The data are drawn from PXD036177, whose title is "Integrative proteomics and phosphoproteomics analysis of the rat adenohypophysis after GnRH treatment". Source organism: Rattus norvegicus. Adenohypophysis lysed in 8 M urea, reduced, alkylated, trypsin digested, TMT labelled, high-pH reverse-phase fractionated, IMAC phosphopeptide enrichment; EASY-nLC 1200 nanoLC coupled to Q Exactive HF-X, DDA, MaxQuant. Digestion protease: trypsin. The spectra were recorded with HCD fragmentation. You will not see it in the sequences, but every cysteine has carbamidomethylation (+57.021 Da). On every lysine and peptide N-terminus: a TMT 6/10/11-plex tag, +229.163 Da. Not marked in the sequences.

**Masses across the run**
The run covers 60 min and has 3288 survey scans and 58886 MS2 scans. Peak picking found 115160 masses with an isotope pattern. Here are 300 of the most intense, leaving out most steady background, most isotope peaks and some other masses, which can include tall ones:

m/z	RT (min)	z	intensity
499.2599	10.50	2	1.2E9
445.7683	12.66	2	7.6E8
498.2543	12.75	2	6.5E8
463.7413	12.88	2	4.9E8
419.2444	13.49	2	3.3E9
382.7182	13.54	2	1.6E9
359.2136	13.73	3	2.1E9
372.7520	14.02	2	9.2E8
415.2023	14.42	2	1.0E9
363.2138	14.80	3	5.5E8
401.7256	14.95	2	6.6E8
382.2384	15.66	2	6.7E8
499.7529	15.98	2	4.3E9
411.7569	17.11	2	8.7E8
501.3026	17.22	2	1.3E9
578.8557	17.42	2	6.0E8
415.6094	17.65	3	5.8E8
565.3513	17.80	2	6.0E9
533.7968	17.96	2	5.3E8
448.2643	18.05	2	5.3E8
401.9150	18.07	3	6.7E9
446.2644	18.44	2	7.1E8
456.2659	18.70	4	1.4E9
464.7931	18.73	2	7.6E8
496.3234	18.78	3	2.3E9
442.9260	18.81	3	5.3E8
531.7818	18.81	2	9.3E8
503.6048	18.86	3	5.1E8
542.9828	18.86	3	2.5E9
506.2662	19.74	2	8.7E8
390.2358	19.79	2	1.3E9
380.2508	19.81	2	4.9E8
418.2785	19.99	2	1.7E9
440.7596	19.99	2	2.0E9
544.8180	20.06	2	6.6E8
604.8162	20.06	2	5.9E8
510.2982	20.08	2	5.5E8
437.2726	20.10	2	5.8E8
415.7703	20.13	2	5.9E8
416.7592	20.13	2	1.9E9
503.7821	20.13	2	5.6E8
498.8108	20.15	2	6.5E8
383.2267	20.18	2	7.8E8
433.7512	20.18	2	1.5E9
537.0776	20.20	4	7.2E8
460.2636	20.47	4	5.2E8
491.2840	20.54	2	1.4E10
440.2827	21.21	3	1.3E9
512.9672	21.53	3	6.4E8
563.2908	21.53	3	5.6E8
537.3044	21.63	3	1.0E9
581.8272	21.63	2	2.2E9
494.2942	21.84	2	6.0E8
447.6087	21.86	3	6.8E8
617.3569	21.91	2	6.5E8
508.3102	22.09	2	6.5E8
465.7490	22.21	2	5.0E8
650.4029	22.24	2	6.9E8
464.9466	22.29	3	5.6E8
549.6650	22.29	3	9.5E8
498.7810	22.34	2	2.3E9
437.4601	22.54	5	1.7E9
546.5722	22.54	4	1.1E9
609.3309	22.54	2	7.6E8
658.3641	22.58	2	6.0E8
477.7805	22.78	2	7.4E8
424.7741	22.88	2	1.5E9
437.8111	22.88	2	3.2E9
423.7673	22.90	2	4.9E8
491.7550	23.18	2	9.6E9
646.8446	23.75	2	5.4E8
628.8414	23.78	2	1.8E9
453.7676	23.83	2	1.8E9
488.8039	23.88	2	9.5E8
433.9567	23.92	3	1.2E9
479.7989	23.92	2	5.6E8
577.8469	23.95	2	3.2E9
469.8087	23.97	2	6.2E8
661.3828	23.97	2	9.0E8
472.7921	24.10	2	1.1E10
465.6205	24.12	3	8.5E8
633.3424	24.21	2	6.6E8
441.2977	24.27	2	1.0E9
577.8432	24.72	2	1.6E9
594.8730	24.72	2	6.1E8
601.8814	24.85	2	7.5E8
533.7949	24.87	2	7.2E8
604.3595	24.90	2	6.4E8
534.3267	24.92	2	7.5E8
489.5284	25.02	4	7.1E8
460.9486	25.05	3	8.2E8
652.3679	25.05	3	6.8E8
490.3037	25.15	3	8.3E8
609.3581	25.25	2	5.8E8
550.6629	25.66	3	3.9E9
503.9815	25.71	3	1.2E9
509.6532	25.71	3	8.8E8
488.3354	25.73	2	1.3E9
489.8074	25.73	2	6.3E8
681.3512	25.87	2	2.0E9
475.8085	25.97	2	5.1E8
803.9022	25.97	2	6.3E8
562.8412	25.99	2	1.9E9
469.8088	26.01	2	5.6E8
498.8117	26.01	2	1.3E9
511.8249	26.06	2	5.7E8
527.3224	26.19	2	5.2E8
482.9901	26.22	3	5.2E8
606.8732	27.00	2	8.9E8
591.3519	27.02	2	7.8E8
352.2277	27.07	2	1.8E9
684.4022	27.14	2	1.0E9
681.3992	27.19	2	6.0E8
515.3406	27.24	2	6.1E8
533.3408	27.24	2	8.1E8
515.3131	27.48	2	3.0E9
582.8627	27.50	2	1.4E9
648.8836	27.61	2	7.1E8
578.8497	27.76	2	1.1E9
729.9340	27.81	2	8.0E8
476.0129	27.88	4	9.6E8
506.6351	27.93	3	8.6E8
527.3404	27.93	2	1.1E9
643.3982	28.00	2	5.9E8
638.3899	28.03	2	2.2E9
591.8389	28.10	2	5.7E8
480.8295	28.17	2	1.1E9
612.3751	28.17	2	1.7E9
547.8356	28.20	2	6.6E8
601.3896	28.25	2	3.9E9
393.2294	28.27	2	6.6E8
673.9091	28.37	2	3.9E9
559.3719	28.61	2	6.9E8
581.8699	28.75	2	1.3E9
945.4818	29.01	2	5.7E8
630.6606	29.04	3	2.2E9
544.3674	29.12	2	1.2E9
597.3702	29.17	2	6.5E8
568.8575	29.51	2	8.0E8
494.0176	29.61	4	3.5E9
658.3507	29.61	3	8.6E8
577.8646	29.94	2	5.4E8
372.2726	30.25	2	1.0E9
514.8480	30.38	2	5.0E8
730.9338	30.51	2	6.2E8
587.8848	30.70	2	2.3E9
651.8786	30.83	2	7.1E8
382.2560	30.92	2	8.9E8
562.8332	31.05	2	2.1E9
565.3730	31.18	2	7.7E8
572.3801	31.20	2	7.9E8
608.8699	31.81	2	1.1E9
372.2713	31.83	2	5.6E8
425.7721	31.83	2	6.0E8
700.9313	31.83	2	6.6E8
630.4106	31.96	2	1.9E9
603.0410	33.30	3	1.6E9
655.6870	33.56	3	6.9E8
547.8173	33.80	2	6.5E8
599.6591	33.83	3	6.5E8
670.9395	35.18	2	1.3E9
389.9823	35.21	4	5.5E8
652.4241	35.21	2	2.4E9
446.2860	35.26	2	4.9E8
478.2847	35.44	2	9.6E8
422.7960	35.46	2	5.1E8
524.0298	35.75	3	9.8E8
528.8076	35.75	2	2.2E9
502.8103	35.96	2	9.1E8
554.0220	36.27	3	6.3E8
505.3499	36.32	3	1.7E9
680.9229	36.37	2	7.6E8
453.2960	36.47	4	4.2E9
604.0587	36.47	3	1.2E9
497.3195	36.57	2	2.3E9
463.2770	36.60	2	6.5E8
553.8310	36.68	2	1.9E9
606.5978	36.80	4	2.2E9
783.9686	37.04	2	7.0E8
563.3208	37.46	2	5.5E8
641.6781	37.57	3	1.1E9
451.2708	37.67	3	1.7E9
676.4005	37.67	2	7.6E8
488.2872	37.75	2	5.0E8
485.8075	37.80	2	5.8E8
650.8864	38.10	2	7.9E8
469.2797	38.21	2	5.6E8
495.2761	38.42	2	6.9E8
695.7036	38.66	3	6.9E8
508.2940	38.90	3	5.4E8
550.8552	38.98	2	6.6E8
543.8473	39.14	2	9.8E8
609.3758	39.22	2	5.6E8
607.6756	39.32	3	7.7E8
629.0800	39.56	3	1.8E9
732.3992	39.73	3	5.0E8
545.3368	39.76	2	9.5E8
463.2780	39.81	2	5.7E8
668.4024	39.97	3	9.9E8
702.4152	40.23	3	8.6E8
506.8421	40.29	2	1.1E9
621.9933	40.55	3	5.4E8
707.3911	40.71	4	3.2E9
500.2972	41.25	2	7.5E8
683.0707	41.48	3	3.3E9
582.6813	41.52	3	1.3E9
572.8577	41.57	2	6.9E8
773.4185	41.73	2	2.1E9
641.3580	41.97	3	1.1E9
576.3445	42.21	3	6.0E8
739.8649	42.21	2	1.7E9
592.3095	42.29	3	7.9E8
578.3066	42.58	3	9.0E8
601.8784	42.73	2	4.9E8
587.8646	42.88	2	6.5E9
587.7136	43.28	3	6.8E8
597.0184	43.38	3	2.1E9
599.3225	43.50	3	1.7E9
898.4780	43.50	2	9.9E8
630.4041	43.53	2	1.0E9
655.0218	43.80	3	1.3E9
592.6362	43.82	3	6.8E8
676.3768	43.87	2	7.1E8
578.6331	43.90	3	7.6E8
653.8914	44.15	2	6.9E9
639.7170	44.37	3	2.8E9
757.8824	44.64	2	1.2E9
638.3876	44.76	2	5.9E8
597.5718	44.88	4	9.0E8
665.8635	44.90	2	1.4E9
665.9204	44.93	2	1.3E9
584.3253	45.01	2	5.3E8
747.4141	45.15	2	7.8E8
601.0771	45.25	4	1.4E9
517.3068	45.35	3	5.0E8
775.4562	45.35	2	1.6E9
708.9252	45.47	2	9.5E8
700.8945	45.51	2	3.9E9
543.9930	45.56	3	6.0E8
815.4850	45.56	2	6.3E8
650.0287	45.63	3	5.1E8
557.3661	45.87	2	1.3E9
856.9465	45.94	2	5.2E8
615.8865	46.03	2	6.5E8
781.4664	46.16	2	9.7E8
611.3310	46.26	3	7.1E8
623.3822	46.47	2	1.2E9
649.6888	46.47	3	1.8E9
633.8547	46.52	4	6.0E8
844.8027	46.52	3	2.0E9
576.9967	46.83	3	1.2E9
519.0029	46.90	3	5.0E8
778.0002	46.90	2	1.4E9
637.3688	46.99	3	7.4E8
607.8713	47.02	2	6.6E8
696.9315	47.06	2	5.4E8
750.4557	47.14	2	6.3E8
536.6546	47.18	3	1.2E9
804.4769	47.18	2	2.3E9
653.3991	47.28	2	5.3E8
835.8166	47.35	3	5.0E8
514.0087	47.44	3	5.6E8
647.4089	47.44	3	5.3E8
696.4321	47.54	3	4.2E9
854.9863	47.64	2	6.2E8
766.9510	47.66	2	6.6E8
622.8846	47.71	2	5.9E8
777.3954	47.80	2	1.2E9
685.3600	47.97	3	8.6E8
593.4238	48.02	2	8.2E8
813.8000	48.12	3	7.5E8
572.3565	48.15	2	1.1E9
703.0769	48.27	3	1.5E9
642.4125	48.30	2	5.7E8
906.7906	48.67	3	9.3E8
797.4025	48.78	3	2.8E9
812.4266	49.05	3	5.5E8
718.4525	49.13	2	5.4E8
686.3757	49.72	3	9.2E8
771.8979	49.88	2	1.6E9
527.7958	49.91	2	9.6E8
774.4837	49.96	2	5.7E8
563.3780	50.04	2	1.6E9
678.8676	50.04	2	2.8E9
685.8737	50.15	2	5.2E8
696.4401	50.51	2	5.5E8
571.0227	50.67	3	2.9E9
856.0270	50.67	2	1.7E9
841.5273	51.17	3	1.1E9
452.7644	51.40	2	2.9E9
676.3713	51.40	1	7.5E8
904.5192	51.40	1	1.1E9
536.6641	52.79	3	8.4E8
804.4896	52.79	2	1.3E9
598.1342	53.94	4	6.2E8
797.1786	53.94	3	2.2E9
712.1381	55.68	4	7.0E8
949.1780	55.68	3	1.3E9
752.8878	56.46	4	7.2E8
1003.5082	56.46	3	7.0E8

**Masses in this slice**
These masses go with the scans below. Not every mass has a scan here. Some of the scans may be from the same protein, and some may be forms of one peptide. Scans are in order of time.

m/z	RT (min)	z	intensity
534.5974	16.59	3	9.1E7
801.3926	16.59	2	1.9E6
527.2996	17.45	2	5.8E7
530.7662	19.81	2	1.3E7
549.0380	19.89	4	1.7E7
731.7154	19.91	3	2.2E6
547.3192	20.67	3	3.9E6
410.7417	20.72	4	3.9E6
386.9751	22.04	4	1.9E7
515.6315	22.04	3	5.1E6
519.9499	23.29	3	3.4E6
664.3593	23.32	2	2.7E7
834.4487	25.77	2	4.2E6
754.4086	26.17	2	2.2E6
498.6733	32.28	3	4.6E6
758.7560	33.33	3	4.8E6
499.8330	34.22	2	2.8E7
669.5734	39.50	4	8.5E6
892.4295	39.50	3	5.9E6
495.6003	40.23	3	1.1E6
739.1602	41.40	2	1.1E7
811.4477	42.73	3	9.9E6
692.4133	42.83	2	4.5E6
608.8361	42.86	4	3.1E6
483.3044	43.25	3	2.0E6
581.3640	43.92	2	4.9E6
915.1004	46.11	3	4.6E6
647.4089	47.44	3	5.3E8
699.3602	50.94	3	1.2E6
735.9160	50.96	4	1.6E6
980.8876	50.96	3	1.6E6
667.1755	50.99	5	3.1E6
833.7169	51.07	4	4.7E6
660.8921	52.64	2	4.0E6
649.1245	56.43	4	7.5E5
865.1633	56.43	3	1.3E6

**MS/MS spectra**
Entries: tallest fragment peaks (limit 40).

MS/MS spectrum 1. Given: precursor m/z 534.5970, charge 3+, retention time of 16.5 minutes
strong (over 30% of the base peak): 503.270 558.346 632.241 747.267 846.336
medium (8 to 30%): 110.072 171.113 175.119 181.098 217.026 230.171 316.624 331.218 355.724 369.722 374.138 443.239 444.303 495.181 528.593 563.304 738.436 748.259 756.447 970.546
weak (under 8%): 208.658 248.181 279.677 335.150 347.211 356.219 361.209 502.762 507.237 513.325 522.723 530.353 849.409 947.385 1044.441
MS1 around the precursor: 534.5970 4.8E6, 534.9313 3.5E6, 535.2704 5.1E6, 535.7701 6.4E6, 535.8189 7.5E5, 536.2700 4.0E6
Candidates, best first:
#1 TINPTVDHCCR: secure, 99%
Source protein: Afamin (Afm, P36953)
Fragment assignments: 110.072 -> immonium H; 175.119 -> y1+; 230.171 -> cleaved tag; 316.624 -> y4++; 331.218 -> b1+; 335.150 -> y2+; 374.138 -> y5++; 444.303 -> b2+; 495.181 -> y3+; 522.723 -> y8++; 528.593 -> p-H2O+++; 530.353 -> a3+; 558.346 -> b3+; 632.241 -> y4+; 738.436 -> b5-H2O+; 747.267 -> y5+; 756.447 -> b5+; 846.336 -> y6+; 947.385 -> y7+; 970.546 -> b7+; 1044.441 -> y8+

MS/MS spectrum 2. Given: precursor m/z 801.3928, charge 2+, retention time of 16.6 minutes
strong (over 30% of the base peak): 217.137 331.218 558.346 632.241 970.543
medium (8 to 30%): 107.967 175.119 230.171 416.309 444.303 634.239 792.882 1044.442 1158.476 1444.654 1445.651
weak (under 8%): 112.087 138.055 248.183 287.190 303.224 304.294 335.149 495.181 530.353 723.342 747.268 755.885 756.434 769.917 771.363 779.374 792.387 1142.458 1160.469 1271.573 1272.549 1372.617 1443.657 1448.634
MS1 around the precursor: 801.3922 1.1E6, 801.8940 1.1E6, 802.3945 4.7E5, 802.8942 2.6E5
Same neutral mass as scan 1, in a different charge state and at about the same time. The peaks in common include that scan's b3+, b7+, y1+, y2+, y3+, y4+, y5+ and y8+.
Candidates, best first:
#1 TINPTVDHCCR: secure, 99%
Source protein: Afamin (Afm, P36953)
Fragment assignments: 112.087 -> immonium R-NH3; 175.119 -> y1+; 230.171 -> cleaved tag; 303.224 -> a1+; 331.218 -> b1+; 335.149 -> y2+; 416.309 -> a2+; 444.303 -> b2+; 495.181 -> y3+; 530.353 -> a3+; 558.346 -> b3+; 632.241 -> y4+; 747.268 -> y5+; 792.387 -> p-H2O++; 792.882 -> p-NH3++; 970.543 -> b7+; 1044.442 -> y8+; 1158.476 -> y9+; 1271.573 -> y10+

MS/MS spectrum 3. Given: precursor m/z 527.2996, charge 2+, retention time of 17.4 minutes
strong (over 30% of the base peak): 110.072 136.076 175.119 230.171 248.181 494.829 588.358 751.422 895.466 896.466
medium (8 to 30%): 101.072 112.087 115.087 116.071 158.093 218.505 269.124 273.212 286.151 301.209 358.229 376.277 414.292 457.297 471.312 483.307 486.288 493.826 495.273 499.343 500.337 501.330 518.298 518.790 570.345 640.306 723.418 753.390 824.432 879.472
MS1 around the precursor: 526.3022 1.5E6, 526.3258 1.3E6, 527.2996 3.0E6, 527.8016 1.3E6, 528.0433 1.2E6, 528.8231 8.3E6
Candidates, best first:
#1 ALSSYQR: secure, 99%
Source protein: Afamin (Afm, P36953)
Fragment assignments: 101.072 -> immonium Q; 112.087 -> immonium R-NH3; 136.076 -> immonium Y; 158.093 -> y1-NH3+; 175.119 -> y1+; 230.171 -> cleaved tag; 273.212 -> a1+; 286.151 -> y2-NH3+; 301.209 -> b1+; 414.292 -> b2+; 501.330 -> b3+; 518.298 -> p-H2O++; 518.790 -> p-NH3++; 570.345 -> b4-H2O+; 588.358 -> b4+; 640.306 -> y5+; 751.422 -> b5+; 753.390 -> y6+; 879.472 -> b6+

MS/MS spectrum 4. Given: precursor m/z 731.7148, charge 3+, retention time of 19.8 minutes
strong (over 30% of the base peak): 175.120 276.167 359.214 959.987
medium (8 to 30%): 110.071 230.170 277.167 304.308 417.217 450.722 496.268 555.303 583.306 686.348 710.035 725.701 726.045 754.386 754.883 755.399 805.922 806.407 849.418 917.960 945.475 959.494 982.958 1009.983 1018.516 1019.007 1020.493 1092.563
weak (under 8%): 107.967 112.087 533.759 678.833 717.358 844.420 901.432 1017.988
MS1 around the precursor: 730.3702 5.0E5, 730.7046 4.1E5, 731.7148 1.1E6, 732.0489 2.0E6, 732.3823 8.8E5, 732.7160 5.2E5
Candidates, best first:
#1 EHSPYGPSPLGRPPSETR: probable, 90%
Source protein: Melanoma inhibitory activity protein 2 (Mia2, A0A8I5ZSK4)
Fragment assignments: 110.071 -> immonium H; 112.087 -> immonium R-NH3; 175.120 -> y1+; 230.170 -> cleaved tag; 276.167 -> y2+; 359.214 -> b1+; 450.722 -> b6++; 496.268 -> b2+; 533.759 -> b8-H2O++; 555.303 -> y10++; 583.306 -> b3+; 686.348 -> y6+; 725.701 -> p-H2O+++; 726.045 -> p-NH3+++; 754.386 -> b12++; 754.883 -> b12++ isotope; 805.922 -> y15++; 849.418 -> y16++; 917.960 -> y17++; 959.494 -> b16++; 959.987 -> b16++ isotope; 1092.563 -> y10-NH3+

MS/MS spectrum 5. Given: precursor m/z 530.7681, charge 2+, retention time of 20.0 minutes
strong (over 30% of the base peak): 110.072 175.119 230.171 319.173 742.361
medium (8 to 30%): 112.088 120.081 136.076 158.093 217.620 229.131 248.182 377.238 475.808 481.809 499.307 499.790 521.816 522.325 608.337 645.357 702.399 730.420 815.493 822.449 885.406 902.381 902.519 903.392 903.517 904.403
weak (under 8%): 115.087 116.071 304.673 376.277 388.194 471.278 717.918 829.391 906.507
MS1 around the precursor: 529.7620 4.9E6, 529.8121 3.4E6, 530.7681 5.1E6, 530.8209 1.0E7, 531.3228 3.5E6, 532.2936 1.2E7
Candidates, best first:
#1 FYSN(deam)SGR: probable, 90%
Source protein: Melanoma inhibitory activity protein 2 (Mia2, A0A8I5ZSK4)
Fragment assignments: 112.088 -> immonium R-NH3; 120.081 -> immonium F; 136.076 -> immonium Y; 158.093 -> y1-NH3+; 175.119 -> y1+; 230.171 -> cleaved tag; 319.173 -> y3+; 377.238 -> b1+; 742.361 -> b4+; 829.391 -> b5+

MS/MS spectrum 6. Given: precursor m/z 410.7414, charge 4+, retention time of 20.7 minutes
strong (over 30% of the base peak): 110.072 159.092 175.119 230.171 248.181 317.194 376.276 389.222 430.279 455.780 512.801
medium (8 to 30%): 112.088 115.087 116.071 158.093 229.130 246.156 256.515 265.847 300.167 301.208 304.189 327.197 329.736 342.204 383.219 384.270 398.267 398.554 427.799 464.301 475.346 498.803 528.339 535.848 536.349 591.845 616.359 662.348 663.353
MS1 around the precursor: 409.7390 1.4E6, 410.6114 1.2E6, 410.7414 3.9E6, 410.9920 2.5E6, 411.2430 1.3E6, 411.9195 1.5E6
Candidates, best first:
#1 KAHDNWLAAR: secure, 99%
Source protein: Melanoma inhibitory activity protein 2 (Mia2, A0A8I5ZSK4)
Fragment assignments: 110.072 -> immonium H; 112.088 -> immonium R-NH3; 158.093 -> y1-NH3+; 159.092 -> immonium W; 175.119 -> y1+; 229.130 -> y2-NH3+; 230.171 -> cleaved tag; 246.156 -> y2+; 265.847 -> b3+++; 300.167 -> y3-NH3+; 304.189 -> b4+++; 317.194 -> y3+; 329.736 -> b2++; 342.204 -> b5+++; 398.267 -> b3++; 430.279 -> y4+; 455.780 -> b4++; 512.801 -> b5++; 616.359 -> y5+

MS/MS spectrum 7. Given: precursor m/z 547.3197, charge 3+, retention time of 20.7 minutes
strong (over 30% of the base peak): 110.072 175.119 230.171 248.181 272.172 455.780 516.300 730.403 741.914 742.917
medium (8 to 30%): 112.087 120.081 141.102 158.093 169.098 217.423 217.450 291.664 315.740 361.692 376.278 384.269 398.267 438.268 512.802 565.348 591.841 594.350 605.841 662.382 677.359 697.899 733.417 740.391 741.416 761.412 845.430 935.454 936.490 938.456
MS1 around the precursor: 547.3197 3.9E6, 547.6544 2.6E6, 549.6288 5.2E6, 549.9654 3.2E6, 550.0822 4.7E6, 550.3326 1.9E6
Same neutral mass as scan 6, in a different charge state and at about the same time. The peaks in common include scan 6's b3++, b4++, b5++ and y1+.
Candidates, best first:
#1 KAHDNWLAAR: secure, 99%
Source protein: Melanoma inhibitory activity protein 2 (Mia2, A0A8I5ZSK4)
Fragment assignments: 110.072 -> immonium H; 112.087 -> immonium R-NH3; 158.093 -> y1-NH3+; 175.119 -> y1+; 230.171 -> cleaved tag; 398.267 -> b3++; 455.780 -> b4++; 512.802 -> b5++; 605.841 -> b6++; 662.382 -> b7++; 697.899 -> b8++; 730.403 -> y6+; 733.417 -> b9++; 845.430 -> y7+

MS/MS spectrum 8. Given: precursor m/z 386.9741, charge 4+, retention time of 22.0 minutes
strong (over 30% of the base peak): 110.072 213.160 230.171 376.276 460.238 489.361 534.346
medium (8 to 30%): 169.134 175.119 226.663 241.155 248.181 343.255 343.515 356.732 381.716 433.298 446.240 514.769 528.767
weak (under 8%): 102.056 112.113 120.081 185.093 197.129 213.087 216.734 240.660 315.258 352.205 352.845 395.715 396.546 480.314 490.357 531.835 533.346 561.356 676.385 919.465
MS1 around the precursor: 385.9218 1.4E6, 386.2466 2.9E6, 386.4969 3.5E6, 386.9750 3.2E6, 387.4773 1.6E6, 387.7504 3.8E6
Candidates, best first:
#1 RPCFEHLK: probable, 90%
Source protein: Afamin (Afm, P36953)
Fragment assignments: 102.056 -> immonium E; 110.072 -> immonium H; 120.081 -> immonium F; 230.171 -> cleaved tag; 352.845 -> b6+++; 376.276 -> y1+; 395.715 -> b4++; 460.238 -> b5++; 489.361 -> y2+; 528.767 -> b6++; 919.465 -> b5+

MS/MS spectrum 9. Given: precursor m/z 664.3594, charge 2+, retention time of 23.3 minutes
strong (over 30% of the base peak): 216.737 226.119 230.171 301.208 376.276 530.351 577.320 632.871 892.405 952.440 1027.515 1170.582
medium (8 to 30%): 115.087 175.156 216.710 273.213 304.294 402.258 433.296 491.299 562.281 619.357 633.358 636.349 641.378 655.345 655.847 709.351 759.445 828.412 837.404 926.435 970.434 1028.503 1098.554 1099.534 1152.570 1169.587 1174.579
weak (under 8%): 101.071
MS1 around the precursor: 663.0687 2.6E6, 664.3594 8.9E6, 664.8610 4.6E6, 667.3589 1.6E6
Candidates, best first:
#1 ATCFQDK: secure, 99%
Source protein: a variant or close relative of Afamin (Afm, P36953)
Fragment assignments: 101.071 -> immonium Q; 230.171 -> cleaved tag; 273.213 -> a1+; 301.208 -> b1+; 376.276 -> y1+; 402.258 -> b2+; 491.299 -> y2+; 562.281 -> b3+; 619.357 -> y3+; 655.345 -> p-H2O++; 655.847 -> p-NH3++; 709.351 -> b4+; 837.404 -> b5+; 952.440 -> b6+; 1027.515 -> y6+

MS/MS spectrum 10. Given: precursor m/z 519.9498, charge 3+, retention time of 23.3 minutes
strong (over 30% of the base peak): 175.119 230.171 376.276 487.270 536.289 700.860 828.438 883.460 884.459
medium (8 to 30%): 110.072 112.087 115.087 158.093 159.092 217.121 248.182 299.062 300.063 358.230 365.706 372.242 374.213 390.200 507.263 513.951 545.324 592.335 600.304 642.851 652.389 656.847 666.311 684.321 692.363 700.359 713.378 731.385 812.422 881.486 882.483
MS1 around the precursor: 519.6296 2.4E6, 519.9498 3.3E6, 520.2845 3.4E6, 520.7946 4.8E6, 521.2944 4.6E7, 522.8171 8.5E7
Candidates, best first:
#1 QESRPGEWLAR: secure, 99%
Source protein: Protein HTATIP2 (Htatip2, B0BNF8)
Fragment assignments: 112.087 -> immonium R-NH3; 158.093 -> y1-NH3+; 159.092 -> immonium W; 175.119 -> y1+; 230.171 -> cleaved tag; 358.230 -> b1+; 365.706 -> b4++; 487.270 -> b2+; 507.263 -> b7++; 513.951 -> p-H2O+++; 536.289 -> y9++; 545.324 -> y4+; 600.304 -> b8++; 656.847 -> b9++; 692.363 -> b10++; 713.378 -> b4-NH3+; 731.385 -> y6+; 828.438 -> y7+

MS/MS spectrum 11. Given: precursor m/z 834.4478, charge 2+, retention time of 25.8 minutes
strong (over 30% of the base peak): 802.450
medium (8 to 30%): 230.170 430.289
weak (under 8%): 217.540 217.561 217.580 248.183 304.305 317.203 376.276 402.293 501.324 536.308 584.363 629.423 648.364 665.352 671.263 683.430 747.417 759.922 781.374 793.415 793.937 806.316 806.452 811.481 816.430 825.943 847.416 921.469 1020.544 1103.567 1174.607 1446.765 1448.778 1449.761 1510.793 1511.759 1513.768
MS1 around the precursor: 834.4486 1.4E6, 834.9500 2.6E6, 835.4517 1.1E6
Candidates, best first:
#1 SLAM(ox)VQQECK: secure, 99%
Source protein: Afamin (Afm, P36953)
Fragment assignments: 230.170 -> cleaved tag; 317.203 -> b1+; 376.276 -> y1+; 402.293 -> a2+; 430.289 -> b2+; 501.324 -> b3+; 536.308 -> y2+; 584.363 -> b4-CH4SO+; 648.364 -> b4+; 665.352 -> y3+; 683.430 -> b5-CH4SO+; 793.415 -> y4+; 802.450 -> p-CH4SO++; 825.943 -> p-NH3++; 921.469 -> y5+; 1020.544 -> y6+; 1174.607 -> y8-CH4SO+

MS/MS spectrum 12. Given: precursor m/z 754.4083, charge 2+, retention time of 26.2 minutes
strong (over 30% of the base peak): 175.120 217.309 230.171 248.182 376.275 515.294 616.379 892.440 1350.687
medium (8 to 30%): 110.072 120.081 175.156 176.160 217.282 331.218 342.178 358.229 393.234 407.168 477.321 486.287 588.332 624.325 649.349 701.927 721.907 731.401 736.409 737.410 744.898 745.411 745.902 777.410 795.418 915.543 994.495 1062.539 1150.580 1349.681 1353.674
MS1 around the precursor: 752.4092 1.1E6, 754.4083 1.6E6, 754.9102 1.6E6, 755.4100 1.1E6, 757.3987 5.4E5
Candidates, best first:
#1 QQYQN(deam)GLLASR: secure, 99%
Source protein: Metal transporter CNNM4 (Cnnm4, P0C588)
Fragment assignments: 175.120 -> y1+; 230.171 -> cleaved tag; 358.229 -> b1+; 486.287 -> b2+; 616.379 -> y6+; 649.349 -> b3+; 731.401 -> y7+; 745.411 -> p-H2O++; 745.902 -> p-NH3++; 777.410 -> b4+; 892.440 -> b5+; 1062.539 -> b7+; 1150.580 -> y10+

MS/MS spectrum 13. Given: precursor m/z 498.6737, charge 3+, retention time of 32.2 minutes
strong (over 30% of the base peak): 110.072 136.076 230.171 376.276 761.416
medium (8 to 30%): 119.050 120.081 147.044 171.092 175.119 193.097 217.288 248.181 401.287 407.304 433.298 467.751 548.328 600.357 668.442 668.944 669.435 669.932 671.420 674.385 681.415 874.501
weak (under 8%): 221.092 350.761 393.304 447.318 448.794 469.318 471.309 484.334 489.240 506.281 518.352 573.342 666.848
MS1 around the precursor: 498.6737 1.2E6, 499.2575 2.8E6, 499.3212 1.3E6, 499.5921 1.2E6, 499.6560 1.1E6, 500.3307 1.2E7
Candidates, best first:
#1 KLIYAAK: secure, 99%
Source protein: Melanoma inhibitory activity protein 2 (Mia2, A0A8I5ZSK4)
Fragment assignments: 136.076 -> immonium Y; 230.171 -> cleaved tag; 350.761 -> b2++; 376.276 -> y1+; 407.304 -> b3++; 447.318 -> y2+; 518.352 -> y3+; 681.415 -> y4+

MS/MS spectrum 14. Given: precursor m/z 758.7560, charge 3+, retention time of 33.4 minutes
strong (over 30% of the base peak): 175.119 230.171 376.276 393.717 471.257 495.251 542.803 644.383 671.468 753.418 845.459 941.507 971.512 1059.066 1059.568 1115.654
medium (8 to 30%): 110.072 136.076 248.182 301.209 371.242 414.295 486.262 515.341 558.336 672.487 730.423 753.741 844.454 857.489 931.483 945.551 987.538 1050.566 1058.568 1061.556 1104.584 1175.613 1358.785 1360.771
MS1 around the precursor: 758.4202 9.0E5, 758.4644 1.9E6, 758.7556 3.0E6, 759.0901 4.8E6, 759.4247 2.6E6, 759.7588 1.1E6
Candidates, best first:
#1 ALTECQGAVGLGCKPVR: secure, 99%
Source protein: tRNA selenocysteine 1-associated protein 1 (Trnau1ap, Q9QZI7)
Fragment assignments: 175.119 -> y1+; 230.171 -> cleaved tag; 301.209 -> b1+; 371.242 -> y3+; 414.295 -> b2+; 515.341 -> b3+; 558.336 -> y8++; 644.383 -> b4+; 945.551 -> y6+; 987.538 -> y16++; 1050.566 -> b16++; 1115.654 -> y8+

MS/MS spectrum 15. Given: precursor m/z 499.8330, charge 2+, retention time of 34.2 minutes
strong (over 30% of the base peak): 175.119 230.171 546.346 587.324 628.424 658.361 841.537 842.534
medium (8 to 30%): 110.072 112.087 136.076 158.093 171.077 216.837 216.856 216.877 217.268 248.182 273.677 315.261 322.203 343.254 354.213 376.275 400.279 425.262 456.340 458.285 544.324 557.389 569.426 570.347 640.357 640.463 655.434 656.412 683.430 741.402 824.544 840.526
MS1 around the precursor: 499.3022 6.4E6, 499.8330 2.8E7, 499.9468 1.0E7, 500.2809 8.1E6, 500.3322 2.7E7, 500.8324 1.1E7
Candidates, best first:
#1 LLTAPVR: probable, 90%
Source protein: Apoptosis-associated speck-like protein containing a CARD (Pycard, Q8CHK8)
Fragment assignments: 112.087 -> immonium R-NH3; 158.093 -> y1-NH3+; 175.119 -> y1+; 230.171 -> cleaved tag; 315.261 -> a1+; 343.254 -> b1+; 354.213 -> y3-NH3+; 456.340 -> b2+; 557.389 -> b3+; 628.424 -> b4+; 656.412 -> y6+; 824.544 -> b6+

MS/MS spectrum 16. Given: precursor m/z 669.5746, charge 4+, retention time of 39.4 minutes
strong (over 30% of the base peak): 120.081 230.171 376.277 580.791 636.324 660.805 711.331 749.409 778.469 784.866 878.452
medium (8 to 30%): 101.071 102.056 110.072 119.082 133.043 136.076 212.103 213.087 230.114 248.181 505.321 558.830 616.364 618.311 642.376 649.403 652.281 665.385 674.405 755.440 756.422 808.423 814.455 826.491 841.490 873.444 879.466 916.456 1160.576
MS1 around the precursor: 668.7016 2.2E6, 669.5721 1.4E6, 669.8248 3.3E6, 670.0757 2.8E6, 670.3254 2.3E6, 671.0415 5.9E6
Candidates, best first:
#1 M(ox)TGTLETQFTCPFCNHEK: secure, 99%
Source protein: Transcription elongation factor 1 homolog (Elof1, A6JNZ0)
Fragment assignments: 101.071 -> immonium Q; 102.056 -> immonium E; 110.072 -> immonium H; 120.081 -> immonium F; 133.043 -> immonium C(cam); 212.103 -> int. TQ-H2O; 230.114 -> int. TQ; 230.171 -> cleaved tag; 376.277 -> y1+; 505.321 -> y2+; 580.791 -> y7++; 618.311 -> b4-H2O+; 636.324 -> b4+; 642.376 -> y3+; 660.805 -> y8++; 711.331 -> y9++; 749.409 -> b5+; 756.422 -> y4+; 784.866 -> y10++; 814.455 -> b6-CH4SO+; 878.452 -> b6+; 916.456 -> y5+; 1160.576 -> y7+

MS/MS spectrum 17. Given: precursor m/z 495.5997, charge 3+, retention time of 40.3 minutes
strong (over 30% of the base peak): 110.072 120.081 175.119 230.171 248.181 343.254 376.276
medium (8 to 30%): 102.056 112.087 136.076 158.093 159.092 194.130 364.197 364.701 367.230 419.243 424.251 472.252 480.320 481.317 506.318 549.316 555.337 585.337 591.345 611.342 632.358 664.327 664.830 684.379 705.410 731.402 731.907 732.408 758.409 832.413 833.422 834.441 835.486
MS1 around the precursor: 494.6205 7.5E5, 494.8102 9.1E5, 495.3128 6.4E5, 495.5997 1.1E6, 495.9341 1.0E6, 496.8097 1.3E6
Candidates, best first: no confident match

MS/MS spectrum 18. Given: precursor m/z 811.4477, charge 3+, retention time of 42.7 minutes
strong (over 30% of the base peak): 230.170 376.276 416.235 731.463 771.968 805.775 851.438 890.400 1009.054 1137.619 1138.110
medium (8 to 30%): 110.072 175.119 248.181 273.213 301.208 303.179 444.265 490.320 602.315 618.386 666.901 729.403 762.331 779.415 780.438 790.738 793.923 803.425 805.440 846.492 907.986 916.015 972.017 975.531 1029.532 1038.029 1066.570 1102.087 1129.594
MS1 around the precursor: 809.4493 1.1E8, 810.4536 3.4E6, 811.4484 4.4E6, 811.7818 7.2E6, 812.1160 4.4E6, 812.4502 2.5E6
Candidates, best first:
#1 ADWCQPLKEDLQNK: secure, 99%
Source protein: Afamin (Afm, P36953)
Fragment assignments: 230.170 -> cleaved tag; 273.213 -> a1+; 301.208 -> b1+; 376.276 -> y1+; 416.235 -> b2+; 490.320 -> y2+; 602.315 -> b3+; 666.901 -> y7++; 729.403 -> b8++; 731.463 -> y4+; 771.968 -> y9++; 793.923 -> b9++; 805.440 -> p-H2O+++; 805.775 -> p-NH3+++; 846.492 -> y5+; 851.438 -> b10++; 890.400 -> b5+; 907.986 -> b11++; 916.015 -> y11++; 972.017 -> b12++; 975.531 -> y6+; 1009.054 -> y12++; 1066.570 -> y13++

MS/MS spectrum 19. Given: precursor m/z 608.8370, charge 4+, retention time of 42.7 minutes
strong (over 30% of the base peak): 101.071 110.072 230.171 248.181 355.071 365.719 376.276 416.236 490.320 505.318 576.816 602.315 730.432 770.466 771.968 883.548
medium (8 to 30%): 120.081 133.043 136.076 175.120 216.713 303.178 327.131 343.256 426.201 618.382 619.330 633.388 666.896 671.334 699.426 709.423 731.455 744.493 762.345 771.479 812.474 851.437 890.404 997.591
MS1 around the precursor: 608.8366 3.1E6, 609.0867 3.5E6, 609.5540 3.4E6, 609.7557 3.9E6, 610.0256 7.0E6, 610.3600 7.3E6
Same neutral mass as scan 18, in a different charge state and at about the same time. Recurring here: scan 18's b2+, b3+, b5+, b10++, y1+, y2+, y7++ and y9++.
Candidates, best first:
#1 ADWCQPLKEDLQNK: secure, 99%
Source protein: Afamin (Afm, P36953)
Fragment assignments: 101.071 -> immonium Q; 133.043 -> immonium C(cam); 230.171 -> cleaved tag; 376.276 -> y1+; 416.236 -> b2+; 490.320 -> y2+; 602.315 -> b3+; 618.382 -> y3+; 666.896 -> y7++; 762.345 -> b4+; 771.968 -> y9++; 812.474 -> int. PLKED; 851.437 -> b10++; 890.404 -> b5+

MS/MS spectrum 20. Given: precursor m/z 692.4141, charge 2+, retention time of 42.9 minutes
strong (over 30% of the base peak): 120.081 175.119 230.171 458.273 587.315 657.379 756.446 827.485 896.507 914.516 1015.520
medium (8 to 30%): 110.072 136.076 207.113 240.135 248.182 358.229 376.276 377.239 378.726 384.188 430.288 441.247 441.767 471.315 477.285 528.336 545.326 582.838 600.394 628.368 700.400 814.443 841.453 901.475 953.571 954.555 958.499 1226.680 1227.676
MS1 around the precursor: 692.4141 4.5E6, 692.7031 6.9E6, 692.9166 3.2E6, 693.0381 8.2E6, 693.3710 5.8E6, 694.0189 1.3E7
Candidates, best first:
#1 SLLAGLAQPER: probable, 90%
Source protein: LON peptidase N-terminal domain and ring finger 2 (Lonrf2, D3ZX48)
Fragment assignments: 175.119 -> y1+; 230.171 -> cleaved tag; 384.188 -> y3-NH3+; 430.288 -> b2+; 841.453 -> y8+; 954.555 -> y9+
Further peaks fit a co-eluting peptide: QLGEVASFGGSNIEPSVR (3+, m/z 692.70): 458.273 -> y4+; 471.315 -> b2+; 528.336 -> b3+; 587.315 -> y5+; 657.379 -> b4+; 700.400 -> y6+; 756.446 -> b5+; 814.443 -> y7+; 827.485 -> b6+; 901.475 -> y8+; 914.516 -> b7+; 958.499 -> y9+; 1015.520 -> y10+

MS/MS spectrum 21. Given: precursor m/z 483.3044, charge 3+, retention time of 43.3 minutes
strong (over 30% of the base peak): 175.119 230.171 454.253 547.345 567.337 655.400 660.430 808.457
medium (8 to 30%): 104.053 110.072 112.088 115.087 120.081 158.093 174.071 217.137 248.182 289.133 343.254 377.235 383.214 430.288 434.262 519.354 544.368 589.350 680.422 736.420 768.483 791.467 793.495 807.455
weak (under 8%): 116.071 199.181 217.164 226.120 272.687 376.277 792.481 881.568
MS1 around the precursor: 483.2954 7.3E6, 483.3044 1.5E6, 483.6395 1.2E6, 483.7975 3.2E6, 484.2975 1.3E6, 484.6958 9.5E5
Candidates, best first:
#1 ISPQLLLAAHR: secure, 99%
Source protein: Metal transporter CNNM4 (Cnnm4, P0C588)
Fragment assignments: 110.072 -> immonium H; 112.088 -> immonium R-NH3; 158.093 -> y1-NH3+; 175.119 -> y1+; 226.120 -> int. PQ; 230.171 -> cleaved tag; 343.254 -> b1+; 383.214 -> y3+; 430.288 -> b2+; 454.253 -> y4+; 567.337 -> y5+; 655.400 -> b4+; 680.422 -> y6+; 768.483 -> b5+; 881.568 -> b6+

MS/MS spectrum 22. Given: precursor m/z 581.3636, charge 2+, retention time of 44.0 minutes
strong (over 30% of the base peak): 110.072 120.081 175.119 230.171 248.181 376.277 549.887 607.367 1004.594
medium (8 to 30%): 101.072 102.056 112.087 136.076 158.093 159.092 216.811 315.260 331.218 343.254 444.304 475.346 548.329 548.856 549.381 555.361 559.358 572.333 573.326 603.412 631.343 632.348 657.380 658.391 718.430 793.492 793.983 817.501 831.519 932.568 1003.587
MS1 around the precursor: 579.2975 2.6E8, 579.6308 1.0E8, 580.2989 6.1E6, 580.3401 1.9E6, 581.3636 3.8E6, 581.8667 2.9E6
Candidates, best first:
#1 TLYPILGR: secure, 99%
Source protein: ATP-binding cassette sub-family D member 2 (Abcd2, Q9QY44)
Fragment assignments: 112.087 -> immonium R-NH3; 136.076 -> immonium Y; 158.093 -> y1-NH3+; 175.119 -> y1+; 230.171 -> cleaved tag; 331.218 -> b1+; 444.304 -> b2+; 555.361 -> y5+; 607.367 -> b3+; 718.430 -> y6+; 817.501 -> b5+; 831.519 -> y7+

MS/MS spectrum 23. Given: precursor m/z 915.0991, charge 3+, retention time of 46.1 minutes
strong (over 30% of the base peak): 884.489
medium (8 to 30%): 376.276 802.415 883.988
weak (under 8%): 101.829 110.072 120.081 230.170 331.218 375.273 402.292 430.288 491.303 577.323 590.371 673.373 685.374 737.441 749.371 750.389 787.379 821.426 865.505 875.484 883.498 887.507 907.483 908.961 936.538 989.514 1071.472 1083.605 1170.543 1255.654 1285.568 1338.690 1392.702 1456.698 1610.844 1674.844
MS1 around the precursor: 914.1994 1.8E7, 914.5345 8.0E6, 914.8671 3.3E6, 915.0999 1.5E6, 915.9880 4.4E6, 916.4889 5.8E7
Candidates, best first:
#1 LDEYAPAFQGHDVGFCCLGTTR: probable, 90%
Source protein: Protein HTATIP2 (Htatip2, B0BNF8)
Fragment assignments: 110.072 -> immonium H; 120.081 -> immonium F; 230.170 -> cleaved tag; 430.288 -> a2+; 750.389 -> b4+; 787.379 -> b12++; 821.426 -> b5+; 989.514 -> b7+; 1071.472 -> y9+; 1170.543 -> y10+; 1285.568 -> y11+

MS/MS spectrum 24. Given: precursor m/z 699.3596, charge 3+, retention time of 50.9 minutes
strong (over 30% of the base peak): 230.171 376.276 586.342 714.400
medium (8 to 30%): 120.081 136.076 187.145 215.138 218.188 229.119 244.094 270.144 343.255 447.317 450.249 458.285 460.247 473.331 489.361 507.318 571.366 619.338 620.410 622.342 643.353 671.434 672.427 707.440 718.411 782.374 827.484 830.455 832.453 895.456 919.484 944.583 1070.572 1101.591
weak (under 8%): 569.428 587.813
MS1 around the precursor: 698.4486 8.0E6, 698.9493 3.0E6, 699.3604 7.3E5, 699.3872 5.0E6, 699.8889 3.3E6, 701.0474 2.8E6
Candidates, best first:
#1 IANDAIQDMLCDMK: secure, 99%
Source protein: Afamin (Afm, P36953)
Fragment assignments: 230.171 -> cleaved tag; 343.255 -> b1+; 376.276 -> y1+; 507.318 -> y2+; 622.342 -> y3+; 714.400 -> b5+; 782.374 -> y4+; 827.484 -> b6+; 895.456 -> y5+; 1070.572 -> b8+

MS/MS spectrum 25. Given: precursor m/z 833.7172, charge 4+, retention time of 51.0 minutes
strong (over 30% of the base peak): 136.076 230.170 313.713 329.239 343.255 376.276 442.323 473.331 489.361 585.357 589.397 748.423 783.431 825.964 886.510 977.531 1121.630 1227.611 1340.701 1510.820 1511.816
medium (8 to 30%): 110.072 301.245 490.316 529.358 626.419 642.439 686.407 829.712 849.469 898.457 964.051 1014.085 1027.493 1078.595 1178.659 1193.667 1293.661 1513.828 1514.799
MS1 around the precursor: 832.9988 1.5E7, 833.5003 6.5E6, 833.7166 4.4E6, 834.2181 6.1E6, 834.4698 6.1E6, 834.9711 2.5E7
Candidates, best first:
#1 NQIYTQLSEVDQIKEDLTEHIK: probable, 90%
Source protein: Melanoma inhibitory activity protein 2 (Mia2, A0A8I5ZSK4)
Fragment assignments: 110.072 -> immonium H; 136.076 -> immonium Y; 230.170 -> cleaved tag; 313.713 -> y3++; 376.276 -> y1+; 489.361 -> y2+; 585.357 -> b3+; 626.419 -> y3+; 748.423 -> b4+; 849.469 -> b5+; 964.051 -> y12++; 977.531 -> b6+; 1121.630 -> y15++

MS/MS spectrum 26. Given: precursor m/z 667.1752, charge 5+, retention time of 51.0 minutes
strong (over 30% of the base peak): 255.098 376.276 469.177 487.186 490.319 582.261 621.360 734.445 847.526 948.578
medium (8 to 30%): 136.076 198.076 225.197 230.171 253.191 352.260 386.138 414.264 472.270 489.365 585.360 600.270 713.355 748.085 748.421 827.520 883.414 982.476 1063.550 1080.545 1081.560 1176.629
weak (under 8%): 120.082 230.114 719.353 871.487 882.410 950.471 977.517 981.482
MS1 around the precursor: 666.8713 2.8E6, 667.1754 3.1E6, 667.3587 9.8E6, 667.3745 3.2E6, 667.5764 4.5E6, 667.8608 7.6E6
The same neutral mass as scan 25, at another charge and at about the same time. The peaks in common include that scan's b3+, b4+, b6+, y1+ and y2+.
Candidates, best first:
#1 NQIYTQLSEVDQIKEDLTEHIK: probable, 90%
Source protein: Melanoma inhibitory activity protein 2 (Mia2, A0A8I5ZSK4)
Fragment assignments: 136.076 -> immonium Y; 230.171 -> cleaved tag; 376.276 -> y1+; 472.270 -> b2+; 489.365 -> y2+; 585.360 -> b3+; 748.085 -> y15+++; 748.421 -> b4+; 977.517 -> b6+

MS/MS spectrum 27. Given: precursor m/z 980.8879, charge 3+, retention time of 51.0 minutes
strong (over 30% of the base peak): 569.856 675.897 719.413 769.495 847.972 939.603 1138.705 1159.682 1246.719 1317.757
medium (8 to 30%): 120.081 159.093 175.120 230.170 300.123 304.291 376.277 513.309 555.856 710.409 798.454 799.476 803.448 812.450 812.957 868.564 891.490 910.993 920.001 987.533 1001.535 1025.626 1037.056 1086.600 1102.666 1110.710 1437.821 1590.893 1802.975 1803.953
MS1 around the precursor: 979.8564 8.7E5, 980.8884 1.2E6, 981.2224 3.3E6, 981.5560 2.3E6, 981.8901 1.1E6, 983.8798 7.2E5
Candidates, best first:
#1 KFFGSLPDSWASGYAVPVVTVVR: secure, 99%
Source protein: Protein HTATIP2 (Htatip2, B0BNF8)
Fragment assignments: 120.081 -> immonium F; 159.093 -> immonium W; 175.120 -> y1+; 230.170 -> cleaved tag; 300.123 -> int. PDS; 513.309 -> b5++; 569.856 -> b6++; 675.897 -> b8++; 710.409 -> b9-H2O++; 719.413 -> b9++; 769.495 -> y7+; 803.448 -> b10-H2O++; 812.450 -> b10++; 812.957 -> b10++ isotope; 847.972 -> b11++; 868.564 -> y8+; 891.490 -> b12++; 910.993 -> b13-H2O++; 920.001 -> b13++; 939.603 -> y9+; 1001.535 -> b14++; 1025.626 -> b5+; 1037.056 -> b15++; 1102.666 -> y10+; 1110.710 -> a6+; 1138.705 -> b6+; 1159.682 -> y11+; 1246.719 -> y12+; 1317.757 -> y13+; 1437.821 -> b9+

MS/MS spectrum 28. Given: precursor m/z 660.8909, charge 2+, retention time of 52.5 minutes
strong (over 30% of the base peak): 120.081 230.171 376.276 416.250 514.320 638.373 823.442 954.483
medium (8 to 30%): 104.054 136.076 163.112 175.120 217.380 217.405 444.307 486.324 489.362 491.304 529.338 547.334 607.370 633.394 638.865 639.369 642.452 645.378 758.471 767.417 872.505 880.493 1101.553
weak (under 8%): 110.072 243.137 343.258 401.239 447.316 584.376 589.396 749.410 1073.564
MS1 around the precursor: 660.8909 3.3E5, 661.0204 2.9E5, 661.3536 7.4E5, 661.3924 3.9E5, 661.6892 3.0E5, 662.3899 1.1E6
Candidates, best first:
#1 TLNSINIAVF: outside chance, 35%
#2 other: favoured, 65%
Source protein: Afamin (Afm, P36953), if the peptide is right
Fragment assignments: 120.081 -> immonium F; 230.171 -> cleaved tag; 444.307 -> b2+; 645.378 -> b4+; 758.471 -> b5+; 872.505 -> b6+

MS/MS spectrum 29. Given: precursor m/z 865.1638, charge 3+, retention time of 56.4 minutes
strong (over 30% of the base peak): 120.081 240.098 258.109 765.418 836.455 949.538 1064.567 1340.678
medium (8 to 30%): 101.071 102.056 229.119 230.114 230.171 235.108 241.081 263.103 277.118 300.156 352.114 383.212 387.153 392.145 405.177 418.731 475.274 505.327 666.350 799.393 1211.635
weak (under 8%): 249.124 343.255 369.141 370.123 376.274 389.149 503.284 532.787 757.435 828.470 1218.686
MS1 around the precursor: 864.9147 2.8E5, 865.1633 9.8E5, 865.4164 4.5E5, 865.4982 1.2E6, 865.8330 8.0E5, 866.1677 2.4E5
Candidates, best first:
#1 DAILDALENLTADEFKK: probable, 90%
Source protein: Apoptosis-associated speck-like protein containing a CARD (Pycard, Q8CHK8)
Fragment assignments: 102.056 -> immonium E; 120.081 -> immonium F; 230.171 -> cleaved tag; 376.274 -> y1+; 505.327 -> y4++; 757.435 -> b5+; 828.470 -> b6+

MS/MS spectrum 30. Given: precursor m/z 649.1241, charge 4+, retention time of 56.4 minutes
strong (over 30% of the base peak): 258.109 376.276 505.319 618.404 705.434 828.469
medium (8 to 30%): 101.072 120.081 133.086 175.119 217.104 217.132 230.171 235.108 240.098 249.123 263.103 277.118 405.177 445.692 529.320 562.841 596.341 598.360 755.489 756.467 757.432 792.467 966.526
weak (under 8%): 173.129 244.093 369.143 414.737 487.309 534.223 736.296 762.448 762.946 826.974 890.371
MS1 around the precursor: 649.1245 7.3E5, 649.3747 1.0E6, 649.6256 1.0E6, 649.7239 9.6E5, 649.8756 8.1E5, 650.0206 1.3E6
The same neutral mass as scan 29, at another charge and at about the same time. The peaks in common include scan 29's b5+, b6+ and y1+.
Candidates, best first:
#1 DAILDALENLTADEFKK: secure, 99%
Source protein: Apoptosis-associated speck-like protein containing a CARD (Pycard, Q8CHK8)
Fragment assignments: 120.081 -> immonium F; 230.171 -> cleaved tag; 244.093 -> int. EN; 249.123 -> int. EF-CO; 277.118 -> int. EF; 376.276 -> y1+; 529.320 -> b3+; 562.841 -> y5++; 598.360 -> y6++; 757.432 -> b5+; 762.448 -> y9++; 762.946 -> y9++ isotope; 826.974 -> y10++; 828.469 -> b6+

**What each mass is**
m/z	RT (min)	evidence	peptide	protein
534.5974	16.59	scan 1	TINPTVDHCCR	Afm
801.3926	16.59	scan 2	TINPTVDHCCR	Afm
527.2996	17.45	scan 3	ALSSYQR	Afm
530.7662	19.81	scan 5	FYSN(deam)SGR	Mia2
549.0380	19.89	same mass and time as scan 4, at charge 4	EHSPYGPSPLGRPPSETR	Mia2
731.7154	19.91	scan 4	EHSPYGPSPLGRPPSETR	Mia2
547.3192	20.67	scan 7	KAHDNWLAAR	Mia2
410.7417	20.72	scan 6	KAHDNWLAAR	Mia2
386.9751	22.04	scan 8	RPCFEHLK	Afm
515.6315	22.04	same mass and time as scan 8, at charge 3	RPCFEHLK	Afm
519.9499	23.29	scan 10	QESRPGEWLAR	Htatip2
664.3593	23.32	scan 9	ATCFQDK	a variant or close relative of Afm
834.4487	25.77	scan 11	SLAM(ox)VQQECK	Afm
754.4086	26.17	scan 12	QQYQN(deam)GLLASR	Cnnm4
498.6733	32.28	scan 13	KLIYAAK	Mia2
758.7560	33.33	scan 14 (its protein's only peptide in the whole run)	ALTECQGAVGLGCKPVR	Trnau1ap (rests on one peptide)
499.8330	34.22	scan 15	LLTAPVR	Pycard
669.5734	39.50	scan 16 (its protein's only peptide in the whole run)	M(ox)TGTLETQFTCPFCNHEK	Elof1 (rests on one peptide)
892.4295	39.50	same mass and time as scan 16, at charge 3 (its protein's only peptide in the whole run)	M(ox)TGTLETQFTCPFCNHEK	Elof1 (rests on one peptide)
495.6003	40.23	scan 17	unknown	-
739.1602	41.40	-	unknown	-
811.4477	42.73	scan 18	ADWCQPLKEDLQNK	Afm
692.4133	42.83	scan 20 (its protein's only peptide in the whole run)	SLLAGLAQPER	Lonrf2 (rests on one peptide)
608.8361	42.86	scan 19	ADWCQPLKEDLQNK	Afm
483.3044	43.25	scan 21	ISPQLLLAAHR	Cnnm4
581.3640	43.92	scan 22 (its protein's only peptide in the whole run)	TLYPILGR	Abcd2 (rests on one peptide)
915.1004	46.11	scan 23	LDEYAPAFQGHDVGFCCLGTTR	Htatip2
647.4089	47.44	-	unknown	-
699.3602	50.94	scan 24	IANDAIQDMLCDMK	Afm
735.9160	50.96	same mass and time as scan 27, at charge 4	KFFGSLPDSWASGYAVPVVTVVR	Htatip2
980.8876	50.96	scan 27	KFFGSLPDSWASGYAVPVVTVVR	Htatip2
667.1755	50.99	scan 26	NQIYTQLSEVDQIKEDLTEHIK	Mia2
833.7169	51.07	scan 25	NQIYTQLSEVDQIKEDLTEHIK	Mia2
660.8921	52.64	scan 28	TLNSINIAVF (only a guess)	Afm, if the peptide is right
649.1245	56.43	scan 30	DAILDALENLTADEFKK	Pycard
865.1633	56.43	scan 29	DAILDALENLTADEFKK	Pycard

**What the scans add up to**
- Scans 1, 2, 3, 8, 9, 11, 18, 19 and 24: 7 peptides of Afamin (Afm, P36953) or of its close relatives. Scan 28 may belong here too.
- Scans 4, 5, 6, 7, 13, 25 and 26: 5 peptides of Melanoma inhibitory activity protein 2 (Mia2, A0A8I5ZSK4). These scans cover residues 919-925, 938-959, 1063-1072, 1119-1136 and 1229-1235 of its 1405 residues.
- Scans 10, 23 and 27: 3 peptides of Protein HTATIP2 (Htatip2, B0BNF8). These scans cover residues 75-96 and 175-208 of its 242 residues.
- Scans 12 and 21: 2 peptides of Metal transporter CNNM4 (Cnnm4, P0C588). These scans cover residues 544-554 and 711-721 of its 772 residues.
- Scans 15, 29 and 30: 2 peptides of Apoptosis-associated speck-like protein containing a CARD (Pycard, Q8CHK8). These scans cover residues 6-22 and 27-33 of its 193 residues.